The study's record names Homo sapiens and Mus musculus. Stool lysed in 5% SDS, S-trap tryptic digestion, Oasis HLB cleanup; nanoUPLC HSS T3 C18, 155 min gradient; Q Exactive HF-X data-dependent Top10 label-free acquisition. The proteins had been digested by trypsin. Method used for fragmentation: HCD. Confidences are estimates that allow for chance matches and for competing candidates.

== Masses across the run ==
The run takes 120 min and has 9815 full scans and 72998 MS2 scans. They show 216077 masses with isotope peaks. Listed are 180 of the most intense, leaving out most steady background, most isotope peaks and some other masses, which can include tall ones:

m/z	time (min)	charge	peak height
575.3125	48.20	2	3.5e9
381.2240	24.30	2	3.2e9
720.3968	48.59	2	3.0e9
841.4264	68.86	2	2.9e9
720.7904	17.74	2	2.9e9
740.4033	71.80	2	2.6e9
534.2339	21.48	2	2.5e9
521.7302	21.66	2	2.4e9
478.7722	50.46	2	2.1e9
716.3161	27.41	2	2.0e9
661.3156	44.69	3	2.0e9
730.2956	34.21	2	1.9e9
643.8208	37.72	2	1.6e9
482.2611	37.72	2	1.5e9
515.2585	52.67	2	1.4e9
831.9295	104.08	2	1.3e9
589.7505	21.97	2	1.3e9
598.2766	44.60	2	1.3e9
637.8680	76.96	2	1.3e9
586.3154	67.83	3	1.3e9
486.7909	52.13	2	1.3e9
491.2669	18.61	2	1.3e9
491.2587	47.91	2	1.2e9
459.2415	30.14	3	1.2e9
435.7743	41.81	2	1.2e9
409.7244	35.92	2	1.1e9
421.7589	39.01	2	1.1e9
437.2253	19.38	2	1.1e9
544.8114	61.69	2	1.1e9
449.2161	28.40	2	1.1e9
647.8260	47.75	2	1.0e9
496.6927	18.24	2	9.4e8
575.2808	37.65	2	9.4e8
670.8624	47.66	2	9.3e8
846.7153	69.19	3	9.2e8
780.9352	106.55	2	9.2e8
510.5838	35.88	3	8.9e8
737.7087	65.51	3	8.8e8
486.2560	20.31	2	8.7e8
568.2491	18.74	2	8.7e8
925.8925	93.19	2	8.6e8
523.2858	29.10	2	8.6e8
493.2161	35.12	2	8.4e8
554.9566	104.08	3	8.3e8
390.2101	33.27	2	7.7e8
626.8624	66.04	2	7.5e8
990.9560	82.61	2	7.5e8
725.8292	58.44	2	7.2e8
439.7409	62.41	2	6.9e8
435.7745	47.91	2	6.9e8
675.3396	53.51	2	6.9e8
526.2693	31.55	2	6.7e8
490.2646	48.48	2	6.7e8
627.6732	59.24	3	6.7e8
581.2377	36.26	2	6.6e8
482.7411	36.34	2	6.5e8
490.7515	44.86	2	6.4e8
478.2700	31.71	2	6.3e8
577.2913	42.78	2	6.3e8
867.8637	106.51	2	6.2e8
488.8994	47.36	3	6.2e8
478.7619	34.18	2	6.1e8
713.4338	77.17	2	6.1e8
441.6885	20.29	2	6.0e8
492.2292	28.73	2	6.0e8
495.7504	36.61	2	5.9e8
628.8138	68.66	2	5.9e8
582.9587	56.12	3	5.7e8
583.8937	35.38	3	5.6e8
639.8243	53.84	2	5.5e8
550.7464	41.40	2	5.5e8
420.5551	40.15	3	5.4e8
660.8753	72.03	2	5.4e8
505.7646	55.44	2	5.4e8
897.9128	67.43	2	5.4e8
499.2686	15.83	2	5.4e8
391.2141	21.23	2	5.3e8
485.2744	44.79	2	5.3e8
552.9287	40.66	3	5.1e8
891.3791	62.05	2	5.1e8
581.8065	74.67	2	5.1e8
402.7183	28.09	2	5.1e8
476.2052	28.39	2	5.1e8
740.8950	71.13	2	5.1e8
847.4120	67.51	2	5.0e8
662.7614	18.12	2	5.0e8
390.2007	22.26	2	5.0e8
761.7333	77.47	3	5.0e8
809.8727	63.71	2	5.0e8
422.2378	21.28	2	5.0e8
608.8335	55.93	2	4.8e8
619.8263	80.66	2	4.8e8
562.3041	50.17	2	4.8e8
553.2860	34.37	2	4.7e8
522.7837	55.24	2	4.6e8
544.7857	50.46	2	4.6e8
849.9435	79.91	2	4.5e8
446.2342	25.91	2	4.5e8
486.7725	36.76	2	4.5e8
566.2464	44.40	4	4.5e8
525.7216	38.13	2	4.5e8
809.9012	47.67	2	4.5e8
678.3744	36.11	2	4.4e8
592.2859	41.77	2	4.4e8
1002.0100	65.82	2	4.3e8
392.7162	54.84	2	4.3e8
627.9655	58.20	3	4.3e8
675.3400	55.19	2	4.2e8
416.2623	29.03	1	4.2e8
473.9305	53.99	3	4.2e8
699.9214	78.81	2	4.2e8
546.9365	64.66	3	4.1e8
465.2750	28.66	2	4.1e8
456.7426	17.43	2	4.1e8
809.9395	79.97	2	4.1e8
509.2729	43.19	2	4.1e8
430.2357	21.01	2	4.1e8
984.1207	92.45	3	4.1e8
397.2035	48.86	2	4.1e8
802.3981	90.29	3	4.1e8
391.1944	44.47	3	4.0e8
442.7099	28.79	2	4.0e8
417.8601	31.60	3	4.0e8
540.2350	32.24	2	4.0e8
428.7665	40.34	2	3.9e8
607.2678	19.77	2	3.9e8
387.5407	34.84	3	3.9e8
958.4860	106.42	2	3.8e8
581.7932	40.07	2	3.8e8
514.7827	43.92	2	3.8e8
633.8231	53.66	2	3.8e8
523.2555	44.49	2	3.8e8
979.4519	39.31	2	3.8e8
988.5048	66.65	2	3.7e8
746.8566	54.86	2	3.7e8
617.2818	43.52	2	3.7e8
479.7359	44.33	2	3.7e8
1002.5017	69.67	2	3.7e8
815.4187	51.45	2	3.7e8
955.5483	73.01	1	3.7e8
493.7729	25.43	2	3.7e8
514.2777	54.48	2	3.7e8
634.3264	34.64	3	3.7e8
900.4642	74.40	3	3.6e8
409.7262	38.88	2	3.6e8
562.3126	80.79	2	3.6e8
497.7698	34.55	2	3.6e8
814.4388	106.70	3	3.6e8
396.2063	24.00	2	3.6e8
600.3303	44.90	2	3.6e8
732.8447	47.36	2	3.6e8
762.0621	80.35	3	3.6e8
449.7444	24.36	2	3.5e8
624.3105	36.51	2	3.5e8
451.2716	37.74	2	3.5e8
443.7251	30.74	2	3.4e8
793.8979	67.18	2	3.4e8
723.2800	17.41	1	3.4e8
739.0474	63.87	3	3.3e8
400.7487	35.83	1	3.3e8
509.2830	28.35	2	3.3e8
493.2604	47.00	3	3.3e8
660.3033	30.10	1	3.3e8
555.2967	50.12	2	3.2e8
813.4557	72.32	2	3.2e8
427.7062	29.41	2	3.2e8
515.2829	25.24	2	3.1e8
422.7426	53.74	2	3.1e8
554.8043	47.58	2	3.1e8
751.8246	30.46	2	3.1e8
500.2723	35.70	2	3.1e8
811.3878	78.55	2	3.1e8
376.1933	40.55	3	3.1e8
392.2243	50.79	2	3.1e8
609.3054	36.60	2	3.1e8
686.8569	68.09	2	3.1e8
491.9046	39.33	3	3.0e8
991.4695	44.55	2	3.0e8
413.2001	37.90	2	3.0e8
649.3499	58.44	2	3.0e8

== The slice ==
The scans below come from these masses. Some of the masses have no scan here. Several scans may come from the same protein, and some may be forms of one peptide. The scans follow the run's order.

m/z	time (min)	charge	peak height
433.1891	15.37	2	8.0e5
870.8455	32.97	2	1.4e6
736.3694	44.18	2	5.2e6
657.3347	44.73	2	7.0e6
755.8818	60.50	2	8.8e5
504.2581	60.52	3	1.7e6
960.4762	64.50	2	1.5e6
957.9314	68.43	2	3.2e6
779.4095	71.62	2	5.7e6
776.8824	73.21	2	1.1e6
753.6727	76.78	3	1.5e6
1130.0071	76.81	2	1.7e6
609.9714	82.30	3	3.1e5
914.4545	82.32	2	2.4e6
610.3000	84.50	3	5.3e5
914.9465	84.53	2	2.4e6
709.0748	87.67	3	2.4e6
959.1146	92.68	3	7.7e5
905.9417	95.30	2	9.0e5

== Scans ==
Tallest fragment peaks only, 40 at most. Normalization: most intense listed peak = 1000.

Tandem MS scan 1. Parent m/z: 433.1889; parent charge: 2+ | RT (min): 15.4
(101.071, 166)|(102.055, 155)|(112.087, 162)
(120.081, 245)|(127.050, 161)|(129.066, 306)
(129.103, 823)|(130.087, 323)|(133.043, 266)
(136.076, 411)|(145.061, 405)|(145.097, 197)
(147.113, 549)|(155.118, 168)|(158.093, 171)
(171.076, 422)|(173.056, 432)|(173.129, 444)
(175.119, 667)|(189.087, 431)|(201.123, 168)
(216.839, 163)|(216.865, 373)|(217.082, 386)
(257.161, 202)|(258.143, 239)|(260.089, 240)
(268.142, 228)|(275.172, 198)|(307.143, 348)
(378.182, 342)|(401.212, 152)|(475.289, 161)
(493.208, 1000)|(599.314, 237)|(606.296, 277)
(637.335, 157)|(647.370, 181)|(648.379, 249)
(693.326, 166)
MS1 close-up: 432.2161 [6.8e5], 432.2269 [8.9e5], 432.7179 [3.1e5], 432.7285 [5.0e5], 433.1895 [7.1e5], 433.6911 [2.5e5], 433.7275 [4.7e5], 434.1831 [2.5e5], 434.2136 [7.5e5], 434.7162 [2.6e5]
Peptide: DGSIDAC[Carbamidomethyl]K - 99%
Protein: Complement factor I (Cfi, Q61129, Mus musculus)
Peaks accounted for:
* 493.208 = y(4)
* 129.103 = y(1)-18
* 147.113 = y(1)
* 173.056 = b(2)
* 145.061 = a(2)
* 307.143 = y(2)
* 378.182 = y(3)
* 130.087 = y(1)-17
* 606.296 = y(5)
* 133.043 = immonium C(cam)
* 260.089 = b(3)
* 258.143 = internal GSI
* 693.326 = y(6)

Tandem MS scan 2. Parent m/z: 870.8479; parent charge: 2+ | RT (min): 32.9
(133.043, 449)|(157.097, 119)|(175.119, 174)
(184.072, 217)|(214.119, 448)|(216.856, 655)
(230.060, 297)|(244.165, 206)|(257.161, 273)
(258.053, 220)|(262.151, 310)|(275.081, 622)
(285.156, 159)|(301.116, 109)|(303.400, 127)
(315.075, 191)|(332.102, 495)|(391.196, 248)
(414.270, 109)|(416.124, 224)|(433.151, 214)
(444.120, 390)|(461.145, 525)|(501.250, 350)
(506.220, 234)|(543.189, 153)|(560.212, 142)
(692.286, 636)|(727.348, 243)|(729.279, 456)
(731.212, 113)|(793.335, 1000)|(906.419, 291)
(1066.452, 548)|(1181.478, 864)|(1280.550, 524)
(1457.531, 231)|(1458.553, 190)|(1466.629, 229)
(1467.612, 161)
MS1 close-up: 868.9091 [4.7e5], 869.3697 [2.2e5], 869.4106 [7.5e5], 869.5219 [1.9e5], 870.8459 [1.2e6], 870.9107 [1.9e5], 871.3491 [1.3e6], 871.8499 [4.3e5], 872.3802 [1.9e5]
Peptide: C[Carbamidomethyl]NGEVDC[Carbamidomethyl]ITGEDESR - 99%
Protein: Complement factor I (Cfi, Q61129, Mus musculus)
Peaks accounted for:
* 793.335 = y(7)
* 1181.478 = y(10)
* 692.286 = y(6)
* 275.081 = b(2)
* 1066.452 = y(9)
* 461.145 = b(4)
* 1280.550 = y(11)
* 332.102 = b(3)
* 133.043 = a(1)
* 444.120 = b(4)-17
* 262.151 = y(2)
* 906.419 = y(8)
* 391.196 = y(3)
* 506.220 = y(4)
* 1466.629 = y(13)
* 258.053 = b(2)-17
* 433.151 = a(4)
* 315.075 = b(3)-17
* 175.119 = y(1)
* 543.189 = b(5)-17
* 560.212 = b(5)
* 301.116 = internal NGE

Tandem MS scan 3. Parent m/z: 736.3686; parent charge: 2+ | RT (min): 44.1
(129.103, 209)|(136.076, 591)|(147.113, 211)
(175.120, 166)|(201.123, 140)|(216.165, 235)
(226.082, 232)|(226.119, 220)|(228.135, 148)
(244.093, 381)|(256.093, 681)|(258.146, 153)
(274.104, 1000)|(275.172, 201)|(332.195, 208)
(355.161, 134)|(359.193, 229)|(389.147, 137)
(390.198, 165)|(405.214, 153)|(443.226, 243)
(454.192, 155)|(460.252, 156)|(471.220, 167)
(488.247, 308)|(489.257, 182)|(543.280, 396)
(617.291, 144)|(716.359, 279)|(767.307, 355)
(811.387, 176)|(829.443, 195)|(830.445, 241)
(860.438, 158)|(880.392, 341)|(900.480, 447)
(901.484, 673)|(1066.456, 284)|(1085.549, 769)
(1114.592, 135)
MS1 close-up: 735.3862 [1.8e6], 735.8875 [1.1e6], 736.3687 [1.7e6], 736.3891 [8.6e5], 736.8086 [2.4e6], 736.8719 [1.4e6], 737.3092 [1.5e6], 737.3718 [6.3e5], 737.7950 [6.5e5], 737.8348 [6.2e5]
Peptide: ASDLPQEELVDQK - 99%
Protein: Complement factor I (Cfi, Q61129, Mus musculus)
Peaks accounted for:
* 274.104 = b(3)
* 1085.549 = y(9)
* 256.093 = b(3)-18
* 543.280 = y(9)^2
* 147.113 = y(1)
* 129.103 = y(1)-18
* 275.172 = y(2)
* 390.198 = y(3)
* 860.438 = y(7)
* 258.146 = y(2)-17
* 355.161 = internal PQE

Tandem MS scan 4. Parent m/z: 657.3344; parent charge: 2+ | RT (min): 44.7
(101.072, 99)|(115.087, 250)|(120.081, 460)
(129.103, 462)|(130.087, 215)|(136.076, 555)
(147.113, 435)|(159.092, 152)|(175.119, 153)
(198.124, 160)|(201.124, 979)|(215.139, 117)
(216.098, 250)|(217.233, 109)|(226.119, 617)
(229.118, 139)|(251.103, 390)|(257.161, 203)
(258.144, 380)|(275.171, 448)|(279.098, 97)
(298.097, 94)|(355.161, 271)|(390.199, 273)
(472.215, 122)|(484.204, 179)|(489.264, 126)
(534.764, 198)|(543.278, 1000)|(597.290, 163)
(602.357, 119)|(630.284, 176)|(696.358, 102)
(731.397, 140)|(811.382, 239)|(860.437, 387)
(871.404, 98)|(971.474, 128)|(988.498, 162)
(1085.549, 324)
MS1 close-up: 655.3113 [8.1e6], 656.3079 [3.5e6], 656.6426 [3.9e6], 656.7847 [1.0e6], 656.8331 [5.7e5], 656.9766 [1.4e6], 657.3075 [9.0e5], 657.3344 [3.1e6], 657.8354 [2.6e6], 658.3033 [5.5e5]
Relative to scan 3, the neutral mass is about 158.07 Da lighter. The peaks in common include that scan's y(1), y(2), y(3), y(7), y(9) and y(9)^2.
Peptide: DLPQEELVDQK - 99%
Protein: Complement factor I (Cfi, Q61129, Mus musculus)
Peaks accounted for:
* 543.278 = y(9)^2
* 201.124 = a(2)
* 226.119 = internal PQ
* 129.103 = y(1)-18
* 275.171 = y(2)
* 147.113 = y(1)
* 860.437 = y(7)
* 258.144 = y(2)-17
* 1085.549 = y(9)
* 390.199 = y(3)
* 355.161 = internal PQE
* 130.087 = y(1)-17
* 257.161 = y(2)-18
* 534.764 = y(9)-17^2
* 484.204 = internal PQEE
* 597.290 = internal PQEEL
* 988.498 = y(8)
* 198.124 = internal PQ-28
* 731.397 = y(6)
* 229.118 = b(2)
* 971.474 = y(8)-17
* 489.264 = y(4)
* 602.357 = y(5)
* 696.358 = internal PQEELV
* 101.072 = immonium Q

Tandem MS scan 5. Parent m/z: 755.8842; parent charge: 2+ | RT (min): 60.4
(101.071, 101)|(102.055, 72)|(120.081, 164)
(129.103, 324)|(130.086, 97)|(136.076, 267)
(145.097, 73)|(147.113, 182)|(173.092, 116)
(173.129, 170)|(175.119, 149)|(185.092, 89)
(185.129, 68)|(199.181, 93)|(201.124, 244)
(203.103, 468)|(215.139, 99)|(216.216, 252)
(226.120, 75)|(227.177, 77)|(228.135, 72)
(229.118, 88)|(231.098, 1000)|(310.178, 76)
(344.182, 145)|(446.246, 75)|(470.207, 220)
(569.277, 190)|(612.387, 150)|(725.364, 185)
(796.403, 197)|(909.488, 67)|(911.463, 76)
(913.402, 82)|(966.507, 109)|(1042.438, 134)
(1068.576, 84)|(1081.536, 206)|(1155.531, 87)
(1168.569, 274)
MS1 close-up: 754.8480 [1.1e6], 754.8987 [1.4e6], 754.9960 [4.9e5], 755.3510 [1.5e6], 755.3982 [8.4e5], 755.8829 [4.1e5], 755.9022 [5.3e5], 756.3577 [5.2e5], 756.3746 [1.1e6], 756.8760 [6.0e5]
Peptide: TELSNGLAGVVC[Carbamidomethyl]YK - 99%
Protein: Complement factor I (Cfi, Q61129, Mus musculus)
Peaks accounted for:
* 231.098 = b(2)
* 203.103 = a(2)
* 129.103 = y(1)-18
* 136.076 = immonium Y
* 201.124 = internal LS
* 470.207 = y(3)
* 796.403 = y(7)
* 569.277 = y(4)
* 725.364 = y(6)
* 147.113 = y(1)
* 173.129 = internal LS-28
* 344.182 = b(3)
* 966.507 = y(9)
* 130.086 = y(1)-17
* 310.178 = y(2)
* 102.055 = immonium E
* 228.135 = internal AGV
* 185.129 = internal LA
* 909.488 = y(8)

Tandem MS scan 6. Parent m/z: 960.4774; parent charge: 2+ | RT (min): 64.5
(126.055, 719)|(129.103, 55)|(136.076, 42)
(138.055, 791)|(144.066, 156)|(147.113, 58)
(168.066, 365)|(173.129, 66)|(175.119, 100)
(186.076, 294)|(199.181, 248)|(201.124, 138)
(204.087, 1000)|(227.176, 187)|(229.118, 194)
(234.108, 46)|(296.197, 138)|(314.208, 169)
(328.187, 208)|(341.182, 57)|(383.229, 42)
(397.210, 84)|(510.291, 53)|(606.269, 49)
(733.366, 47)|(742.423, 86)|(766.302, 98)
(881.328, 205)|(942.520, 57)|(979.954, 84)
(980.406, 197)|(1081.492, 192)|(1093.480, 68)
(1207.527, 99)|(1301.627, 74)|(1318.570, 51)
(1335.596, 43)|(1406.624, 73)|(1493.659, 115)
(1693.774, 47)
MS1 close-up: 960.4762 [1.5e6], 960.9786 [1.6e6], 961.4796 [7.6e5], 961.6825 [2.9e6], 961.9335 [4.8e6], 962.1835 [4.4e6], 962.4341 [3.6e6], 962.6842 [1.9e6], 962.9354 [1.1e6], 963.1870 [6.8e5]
Peptide: LISLSAQNLVDC[Carbamidomethyl]SNEEK - 99%
Protein: Cathepsin S (Ctss, O70370, Mus musculus)
Peaks accounted for:
* 199.181 = a(2)
* 328.187 = internal LVD
* 881.328 = y(7)
* 980.406 = y(8)
* 227.176 = b(2)
* 314.208 = b(3)
* 296.197 = b(3)-18
* 1493.659 = y(13)
* 1207.527 = y(10)
* 766.302 = y(6)
* 1406.624 = y(12)
* 1093.480 = y(9)
* 147.113 = y(1)
* 129.103 = y(1)-18
* 1318.570 = y(11)-17
* 606.269 = y(5)
* 1693.774 = y(15)
* 1335.596 = y(11)

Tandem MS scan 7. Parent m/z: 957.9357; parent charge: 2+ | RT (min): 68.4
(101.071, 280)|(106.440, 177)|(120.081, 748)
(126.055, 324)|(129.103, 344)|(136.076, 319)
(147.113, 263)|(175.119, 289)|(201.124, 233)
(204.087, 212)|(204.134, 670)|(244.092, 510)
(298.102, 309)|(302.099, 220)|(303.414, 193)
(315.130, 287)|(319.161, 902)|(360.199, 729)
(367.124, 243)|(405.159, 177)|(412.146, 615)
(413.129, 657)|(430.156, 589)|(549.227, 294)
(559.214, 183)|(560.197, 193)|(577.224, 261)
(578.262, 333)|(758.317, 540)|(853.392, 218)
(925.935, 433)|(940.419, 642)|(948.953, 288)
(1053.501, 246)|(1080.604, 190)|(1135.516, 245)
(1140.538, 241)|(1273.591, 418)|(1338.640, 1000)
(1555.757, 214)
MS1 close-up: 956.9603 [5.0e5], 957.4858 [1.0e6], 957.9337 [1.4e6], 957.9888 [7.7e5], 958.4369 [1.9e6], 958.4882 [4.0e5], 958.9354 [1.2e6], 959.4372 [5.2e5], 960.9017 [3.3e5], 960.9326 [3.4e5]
Peptide: QDADFPTSLSFQC[Carbamidomethyl]VN[Deamidated]GK - 99%
Protein: Complement factor I (Cfi, Q61129, Mus musculus)
Peaks accounted for:
* 1338.640 = y(12)
* 319.161 = y(3)
* 120.081 = immonium F
* 204.134 = y(2)
* 413.129 = b(4)-17
* 940.419 = y(8)
* 412.146 = b(4)-18
* 430.156 = b(4)
* 244.092 = b(2)
* 129.103 = y(1)-18
* 578.262 = y(5)
* 298.102 = b(3)-17
* 549.227 = a(5)
* 315.130 = b(3)
* 101.071 = a(1)
* 147.113 = y(1)
* 577.224 = b(5)
* 1053.501 = y(9)
* 1140.538 = y(10)
* 201.124 = internal SL
* 302.099 = internal DAD
* 853.392 = y(7)
* 560.197 = b(5)-17
* 559.214 = b(5)-18

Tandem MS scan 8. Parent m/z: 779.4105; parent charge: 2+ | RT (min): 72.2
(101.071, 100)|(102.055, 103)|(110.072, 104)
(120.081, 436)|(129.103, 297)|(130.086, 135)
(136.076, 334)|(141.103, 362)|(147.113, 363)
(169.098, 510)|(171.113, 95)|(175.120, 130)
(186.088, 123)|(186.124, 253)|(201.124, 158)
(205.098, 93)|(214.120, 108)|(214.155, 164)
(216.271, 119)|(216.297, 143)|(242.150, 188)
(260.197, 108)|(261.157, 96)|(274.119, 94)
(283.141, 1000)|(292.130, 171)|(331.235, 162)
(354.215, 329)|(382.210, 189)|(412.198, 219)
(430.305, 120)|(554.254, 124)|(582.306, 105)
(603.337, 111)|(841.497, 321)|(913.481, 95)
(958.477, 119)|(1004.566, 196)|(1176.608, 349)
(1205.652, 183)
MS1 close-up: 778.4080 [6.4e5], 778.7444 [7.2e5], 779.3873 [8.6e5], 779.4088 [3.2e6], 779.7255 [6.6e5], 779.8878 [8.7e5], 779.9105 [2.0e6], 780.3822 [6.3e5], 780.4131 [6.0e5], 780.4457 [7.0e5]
Peptide: PANVGDYPWQVAIK - 99%
Protein: Complement factor I (Cfi, Q61129, Mus musculus)
Peaks accounted for:
* 283.141 = b(3)
* 169.098 = b(2)
* 147.113 = y(1)
* 141.103 = a(2)
* 1176.608 = y(10)
* 136.076 = immonium Y
* 354.215 = a(4)
* 841.497 = y(7)
* 129.103 = y(1)-18
* 186.124 = internal NV-28
* 412.198 = internal PWQ
* 1004.566 = y(8)
* 382.210 = b(4)
* 331.235 = y(3)
* 130.086 = y(1)-17
* 554.254 = b(6)
* 186.088 = internal AN
* 430.305 = y(4)
* 260.197 = y(2)
* 214.120 = internal NV
* 582.306 = internal PWQVA
* 101.071 = immonium Q
* 171.113 = internal VA

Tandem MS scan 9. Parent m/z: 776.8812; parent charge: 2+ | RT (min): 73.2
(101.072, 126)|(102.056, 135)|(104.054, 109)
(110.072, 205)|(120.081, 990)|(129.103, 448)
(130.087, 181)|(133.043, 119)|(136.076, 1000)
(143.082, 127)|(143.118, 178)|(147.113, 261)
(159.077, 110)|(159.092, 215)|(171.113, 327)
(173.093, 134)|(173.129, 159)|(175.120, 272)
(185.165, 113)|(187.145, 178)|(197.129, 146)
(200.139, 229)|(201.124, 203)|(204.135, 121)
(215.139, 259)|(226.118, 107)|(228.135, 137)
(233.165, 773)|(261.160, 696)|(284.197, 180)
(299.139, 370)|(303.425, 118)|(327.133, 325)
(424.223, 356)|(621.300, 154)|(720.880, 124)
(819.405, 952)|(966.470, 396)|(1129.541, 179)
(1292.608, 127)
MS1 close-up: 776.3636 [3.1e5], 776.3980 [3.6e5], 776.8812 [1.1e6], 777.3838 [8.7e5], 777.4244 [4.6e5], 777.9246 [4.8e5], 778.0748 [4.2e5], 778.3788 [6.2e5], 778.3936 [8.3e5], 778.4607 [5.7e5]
Peptide: FIYYFPTSGGC[Carbamidomethyl]IK - 99%
Protein: C-C motif chemokine 6 (Ccl6, P27784, Mus musculus)
Peaks accounted for:
* 136.076 = immonium Y
* 120.081 = immonium F
* 819.405 = y(8)
* 233.165 = a(2)
* 261.160 = b(2)
* 129.103 = y(1)-18
* 966.470 = y(9)
* 299.139 = internal YY-28
* 424.223 = b(3)
* 327.133 = internal YY
* 147.113 = y(1)
* 130.087 = y(1)-17
* 1129.541 = y(10)
* 621.300 = y(6)
* 1292.608 = y(11)
* 133.043 = immonium C(cam)

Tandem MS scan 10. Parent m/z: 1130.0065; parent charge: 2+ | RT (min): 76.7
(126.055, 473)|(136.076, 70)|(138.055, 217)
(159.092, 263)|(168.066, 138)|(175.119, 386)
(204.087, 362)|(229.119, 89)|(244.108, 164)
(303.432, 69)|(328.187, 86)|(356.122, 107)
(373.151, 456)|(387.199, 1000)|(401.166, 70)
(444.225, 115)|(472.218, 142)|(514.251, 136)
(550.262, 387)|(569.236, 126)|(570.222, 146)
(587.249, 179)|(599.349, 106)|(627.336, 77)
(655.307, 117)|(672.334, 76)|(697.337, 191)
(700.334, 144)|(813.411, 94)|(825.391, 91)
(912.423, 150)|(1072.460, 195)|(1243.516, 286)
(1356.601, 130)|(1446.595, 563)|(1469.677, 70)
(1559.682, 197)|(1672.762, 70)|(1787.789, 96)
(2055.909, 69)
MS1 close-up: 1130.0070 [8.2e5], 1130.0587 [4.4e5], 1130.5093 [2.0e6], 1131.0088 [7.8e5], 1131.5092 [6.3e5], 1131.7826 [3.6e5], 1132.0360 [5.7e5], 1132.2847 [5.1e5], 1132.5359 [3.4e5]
Peptide: WGEVDLIGN[HexNAc]C[Carbamidomethyl]SQFYPDR - 90%
Protein: Complement factor I (Cfi, Q61129, Mus musculus)
Peaks accounted for:
* 387.199 = y(3)
* 1446.595 = y(10)
* 373.151 = b(3)
* 550.262 = y(4)
* 175.119 = y(1)
* 159.092 = immonium W
* 1559.682 = y(11)
* 1072.460 = y(8)
* 697.337 = y(5)
* 587.249 = b(5)
* 244.108 = b(2)
* 912.423 = y(7)
* 700.334 = b(6)
* 472.218 = b(4)
* 569.236 = b(5)-18
* 444.225 = a(4)
* 1787.789 = y(13)
* 813.411 = b(7)
* 825.391 = y(6)
* 229.119 = internal EV
* 328.187 = internal VDL
* 672.334 = a(6)
* 136.076 = immonium Y
* 401.166 = internal GEVD
* 1672.762 = y(12)
* 2055.909 = y(16)-17

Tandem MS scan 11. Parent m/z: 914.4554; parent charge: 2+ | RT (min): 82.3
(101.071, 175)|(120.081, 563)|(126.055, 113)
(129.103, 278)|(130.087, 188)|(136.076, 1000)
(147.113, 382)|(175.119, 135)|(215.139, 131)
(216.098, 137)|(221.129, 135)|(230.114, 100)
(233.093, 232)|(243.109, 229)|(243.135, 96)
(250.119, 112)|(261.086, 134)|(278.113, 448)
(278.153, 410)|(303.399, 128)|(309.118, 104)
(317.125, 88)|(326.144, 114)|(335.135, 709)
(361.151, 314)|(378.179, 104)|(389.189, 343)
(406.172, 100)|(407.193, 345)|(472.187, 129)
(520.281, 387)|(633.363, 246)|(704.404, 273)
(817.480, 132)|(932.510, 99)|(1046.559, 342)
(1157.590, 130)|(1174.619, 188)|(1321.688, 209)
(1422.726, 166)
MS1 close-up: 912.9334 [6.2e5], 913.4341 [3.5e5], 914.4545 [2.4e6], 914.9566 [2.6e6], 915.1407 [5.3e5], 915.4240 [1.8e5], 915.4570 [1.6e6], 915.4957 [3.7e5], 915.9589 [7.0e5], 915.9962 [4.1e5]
Peptide: YNGATFQNDIALIEMK - 99%
Protein: Complement factor I (Cfi, Q61129, Mus musculus)
Peaks accounted for:
* 136.076 = immonium Y
* 335.135 = b(3)
* 120.081 = immonium F
* 278.113 = b(2)
* 278.153 = y(2)
* 520.281 = y(4)
* 147.113 = y(1)
* 407.193 = y(3)
* 389.189 = y(3)-18
* 1046.559 = y(9)
* 129.103 = y(1)-18
* 704.404 = y(6)
* 633.363 = y(5)
* 243.109 = internal QN
* 1321.688 = y(11)
* 1174.619 = y(10)
* 130.087 = y(1)-17
* 101.071 = immonium Q
* 1422.726 = y(12)
* 261.086 = b(2)-17
* 817.480 = y(7)
* 215.139 = internal IE-28
* 1157.590 = y(10)-17
* 250.119 = a(2)
* 378.179 = a(4)
* 406.172 = b(4)
* 230.114 = internal GAT
* 932.510 = y(8)
* 243.135 = internal IE
* 317.125 = b(3)-18

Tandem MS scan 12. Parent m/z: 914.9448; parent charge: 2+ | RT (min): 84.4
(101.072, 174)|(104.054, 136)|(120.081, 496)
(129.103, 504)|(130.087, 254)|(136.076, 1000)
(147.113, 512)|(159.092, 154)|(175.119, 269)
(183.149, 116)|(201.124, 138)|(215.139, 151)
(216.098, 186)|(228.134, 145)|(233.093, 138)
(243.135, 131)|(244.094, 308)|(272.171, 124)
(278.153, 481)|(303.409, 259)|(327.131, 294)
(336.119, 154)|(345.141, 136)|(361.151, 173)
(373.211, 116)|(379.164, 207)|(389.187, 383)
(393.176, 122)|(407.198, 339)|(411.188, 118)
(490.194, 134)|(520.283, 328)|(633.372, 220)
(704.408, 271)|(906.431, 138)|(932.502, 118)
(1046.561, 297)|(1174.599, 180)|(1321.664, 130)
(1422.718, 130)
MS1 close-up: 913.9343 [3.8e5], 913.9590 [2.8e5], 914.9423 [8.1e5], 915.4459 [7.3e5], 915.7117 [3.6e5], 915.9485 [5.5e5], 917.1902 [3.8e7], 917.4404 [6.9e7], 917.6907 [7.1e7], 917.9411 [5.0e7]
Against scan 11, the neutral mass is about 0.98 Da heavier. Shared peaks include that scan's y(3), y(4), y(5), y(6), y(8), y(9), y(10) and y(11). Shifted by that mass: scan 11's b(3) to 336.119.
Peptide: YN[Deamidated]GATFQNDIALIEMK - 98%
Protein: Complement factor I (Cfi, Q61129, Mus musculus)
Peaks accounted for:
* 136.076 = immonium Y
* 147.113 = y(1)
* 129.103 = y(1)-18
* 120.081 = immonium F
* 278.153 = y(2)
* 389.187 = y(3)-18
* 407.198 = y(3)
* 520.283 = y(4)
* 244.094 = internal N[Deamidated]GA
* 1046.561 = y(9)
* 704.408 = y(6)
* 130.087 = y(1)-17
* 633.372 = y(5)
* 1174.599 = y(10)
* 101.072 = immonium Q
* 336.119 = b(3)
* 215.139 = internal IE-28
* 906.431 = prec-17^2
* 104.054 = immonium M
* 345.141 = internal N[Deamidated]GAT
* 490.194 = b(5)-18
* 243.135 = internal IE
* 1422.718 = b(13)
* 1321.664 = y(11)
* 932.502 = y(8)

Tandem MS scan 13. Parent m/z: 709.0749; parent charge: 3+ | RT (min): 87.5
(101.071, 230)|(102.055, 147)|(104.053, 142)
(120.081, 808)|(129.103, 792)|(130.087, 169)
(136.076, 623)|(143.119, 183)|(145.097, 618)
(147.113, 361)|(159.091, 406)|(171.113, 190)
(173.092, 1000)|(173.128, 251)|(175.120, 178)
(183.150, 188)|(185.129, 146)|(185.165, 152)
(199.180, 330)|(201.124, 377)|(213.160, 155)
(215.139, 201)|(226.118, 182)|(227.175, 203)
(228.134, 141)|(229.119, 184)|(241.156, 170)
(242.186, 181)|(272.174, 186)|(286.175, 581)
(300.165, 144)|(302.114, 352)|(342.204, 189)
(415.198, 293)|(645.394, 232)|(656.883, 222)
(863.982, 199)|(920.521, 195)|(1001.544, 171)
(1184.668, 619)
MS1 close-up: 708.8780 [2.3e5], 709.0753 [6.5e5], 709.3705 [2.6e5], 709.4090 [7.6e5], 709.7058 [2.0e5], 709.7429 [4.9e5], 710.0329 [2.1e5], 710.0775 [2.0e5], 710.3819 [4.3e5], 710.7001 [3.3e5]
Peptide: TALLDWLKPNSQLGIQTVK - 90%
Protein: Complement factor I (Cfi, Q61129, Mus musculus)
Peaks accounted for:
* 173.092 = b(2)
* 129.103 = y(1)-18
* 1184.668 = y(11)
* 145.097 = a(2)
* 286.175 = b(3)
* 159.091 = immonium W
* 147.113 = y(1)
* 415.198 = internal LDW
* 645.394 = y(6)
* 101.071 = immonium Q
* 656.883 = y(12)^2
* 863.982 = y(15)^2
* 920.521 = y(16)^2
* 342.204 = internal LLD
* 130.087 = y(1)-17

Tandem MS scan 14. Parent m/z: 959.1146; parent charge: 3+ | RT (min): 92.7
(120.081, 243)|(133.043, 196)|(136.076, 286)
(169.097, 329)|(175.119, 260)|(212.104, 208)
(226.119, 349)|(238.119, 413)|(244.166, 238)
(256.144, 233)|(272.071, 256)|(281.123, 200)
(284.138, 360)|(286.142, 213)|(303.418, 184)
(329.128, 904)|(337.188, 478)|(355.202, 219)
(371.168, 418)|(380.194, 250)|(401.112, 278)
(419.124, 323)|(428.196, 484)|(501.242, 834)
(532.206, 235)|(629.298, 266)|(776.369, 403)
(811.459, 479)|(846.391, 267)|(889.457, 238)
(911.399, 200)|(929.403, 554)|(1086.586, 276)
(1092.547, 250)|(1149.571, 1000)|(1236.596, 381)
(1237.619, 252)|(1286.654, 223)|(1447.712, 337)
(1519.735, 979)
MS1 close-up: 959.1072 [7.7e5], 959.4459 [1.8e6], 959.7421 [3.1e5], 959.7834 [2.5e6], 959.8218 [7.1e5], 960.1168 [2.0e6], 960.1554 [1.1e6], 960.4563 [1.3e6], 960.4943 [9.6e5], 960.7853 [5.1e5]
Peptide: EC[Carbamidomethyl]ELPNSVPAC[Carbamidomethyl]VPWSPYLFQPNDR - 90%
Protein: Complement factor I (Cfi, Q61129, Mus musculus)
Peaks accounted for:
* 1149.571 = y(9)
* 1519.735 = y(12)
* 329.128 = internal PAC[Carbamidomethyl]
* 501.242 = y(4)
* 929.403 = b(8)
* 428.196 = internal VPAC[Carbamidomethyl]
* 776.369 = y(6)
* 1236.596 = y(10)
* 284.138 = internal PW
* 226.119 = internal QP
* 169.097 = internal PA
* 419.124 = b(3)
* 136.076 = immonium Y
* 401.112 = b(3)-18
* 629.298 = y(5)
* 175.119 = y(1)
* 272.071 = b(2)-18
* 120.081 = immonium F
* 889.457 = y(7)
* 532.206 = b(4)
* 256.144 = internal PW-28
* 212.104 = internal PN
* 911.399 = b(8)-18
* 133.043 = immonium C(cam)

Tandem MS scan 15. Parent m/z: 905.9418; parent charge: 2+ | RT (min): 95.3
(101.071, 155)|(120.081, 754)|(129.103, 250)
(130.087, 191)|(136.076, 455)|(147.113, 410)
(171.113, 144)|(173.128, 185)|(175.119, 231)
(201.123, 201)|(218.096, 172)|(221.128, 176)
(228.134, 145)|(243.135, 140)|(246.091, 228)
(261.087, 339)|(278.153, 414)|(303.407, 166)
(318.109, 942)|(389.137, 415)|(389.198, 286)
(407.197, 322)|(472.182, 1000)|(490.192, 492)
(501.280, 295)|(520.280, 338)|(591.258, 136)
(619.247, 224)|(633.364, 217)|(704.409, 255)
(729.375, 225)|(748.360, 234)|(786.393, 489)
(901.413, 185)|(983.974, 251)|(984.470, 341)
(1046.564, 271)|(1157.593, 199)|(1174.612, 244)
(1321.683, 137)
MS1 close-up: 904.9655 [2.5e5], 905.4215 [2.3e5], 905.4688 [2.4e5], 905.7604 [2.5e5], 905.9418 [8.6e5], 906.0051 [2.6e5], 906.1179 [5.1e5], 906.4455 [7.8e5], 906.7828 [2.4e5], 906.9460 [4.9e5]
Compared with scan 11, this peptide measures about 17.03 Da lighter. Recurring here: that scan's y(2), y(3), y(4), y(5), y(6), y(9), y(10) and y(11). Shifted by that mass: scan 11's b(2) to 261.087, b(3) to 318.109.
Peptide: YN[Ammonia-loss]GATFQNDIALIEMK - 70%
Protein: Complement factor I (Cfi, Q61129, Mus musculus), if the peptide is right
Peaks accounted for:
* 472.182 = b(5)-18
* 318.109 = b(3)
* 120.081 = immonium F
* 490.192 = b(5)
* 136.076 = immonium Y
* 278.153 = y(2)
* 147.113 = y(1)
* 261.087 = b(2)
* 520.280 = y(4)
* 407.197 = y(3)
* 1046.564 = y(9)
* 704.409 = y(6)
* 129.103 = y(1)-18
* 1174.612 = y(10)
* 619.247 = b(6)-18
* 633.364 = y(5)
* 1157.593 = y(10)-17
* 130.087 = y(1)-17
* 101.071 = immonium Q
* 243.135 = internal IE
* 1321.683 = y(11)

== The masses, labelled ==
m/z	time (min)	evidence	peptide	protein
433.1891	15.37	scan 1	DGSIDAC[Carbamidomethyl]K	Cfi
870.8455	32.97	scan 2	C[Carbamidomethyl]NGEVDC[Carbamidomethyl]ITGEDESR	Cfi
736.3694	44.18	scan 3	ASDLPQEELVDQK	Cfi
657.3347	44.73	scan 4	DLPQEELVDQK	Cfi
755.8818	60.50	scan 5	TELSNGLAGVVC[Carbamidomethyl]YK	Cfi
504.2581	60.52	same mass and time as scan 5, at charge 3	TELSNGLAGVVC[Carbamidomethyl]YK	Cfi
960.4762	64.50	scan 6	LISLSAQNLVDC[Carbamidomethyl]SNEEK	Ctss
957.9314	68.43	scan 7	QDADFPTSLSFQC[Carbamidomethyl]VN[Deamidated]GK	Cfi
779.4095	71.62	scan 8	PANVGDYPWQVAIK	Cfi
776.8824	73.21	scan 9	FIYYFPTSGGC[Carbamidomethyl]IK	Ccl6
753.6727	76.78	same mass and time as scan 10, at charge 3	WGEVDLIGN[HexNAc]C[Carbamidomethyl]SQFYPDR	Cfi
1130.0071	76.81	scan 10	WGEVDLIGN[HexNAc]C[Carbamidomethyl]SQFYPDR	Cfi
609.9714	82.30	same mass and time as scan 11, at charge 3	YNGATFQNDIALIEMK	Cfi
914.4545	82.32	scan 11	YNGATFQNDIALIEMK	Cfi
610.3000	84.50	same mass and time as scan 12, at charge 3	YN[Deamidated]GATFQNDIALIEMK	Cfi
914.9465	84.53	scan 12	YN[Deamidated]GATFQNDIALIEMK	Cfi
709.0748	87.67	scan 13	TALLDWLKPNSQLGIQTVK	Cfi
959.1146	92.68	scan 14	EC[Carbamidomethyl]ELPNSVPAC[Carbamidomethyl]VPWSPYLFQPNDR	Cfi
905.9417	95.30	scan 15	YN[Ammonia-loss]GATFQNDIALIEMK (uncertain)	Cfi, if the peptide is right

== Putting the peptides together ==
- Scans 1, 2, 3, 4, 5, 7, 8, 10, 11, 12, 13 and 14: 11 peptides of Complement factor I (Cfi, Q61129, Mus musculus). These scans cover residues 23-35, 208-238, 283-297, 366-379, 415-433, 441-456, 463-486, 506-522 and 535-542 of its 603 residues. Scan 15 may belong here too.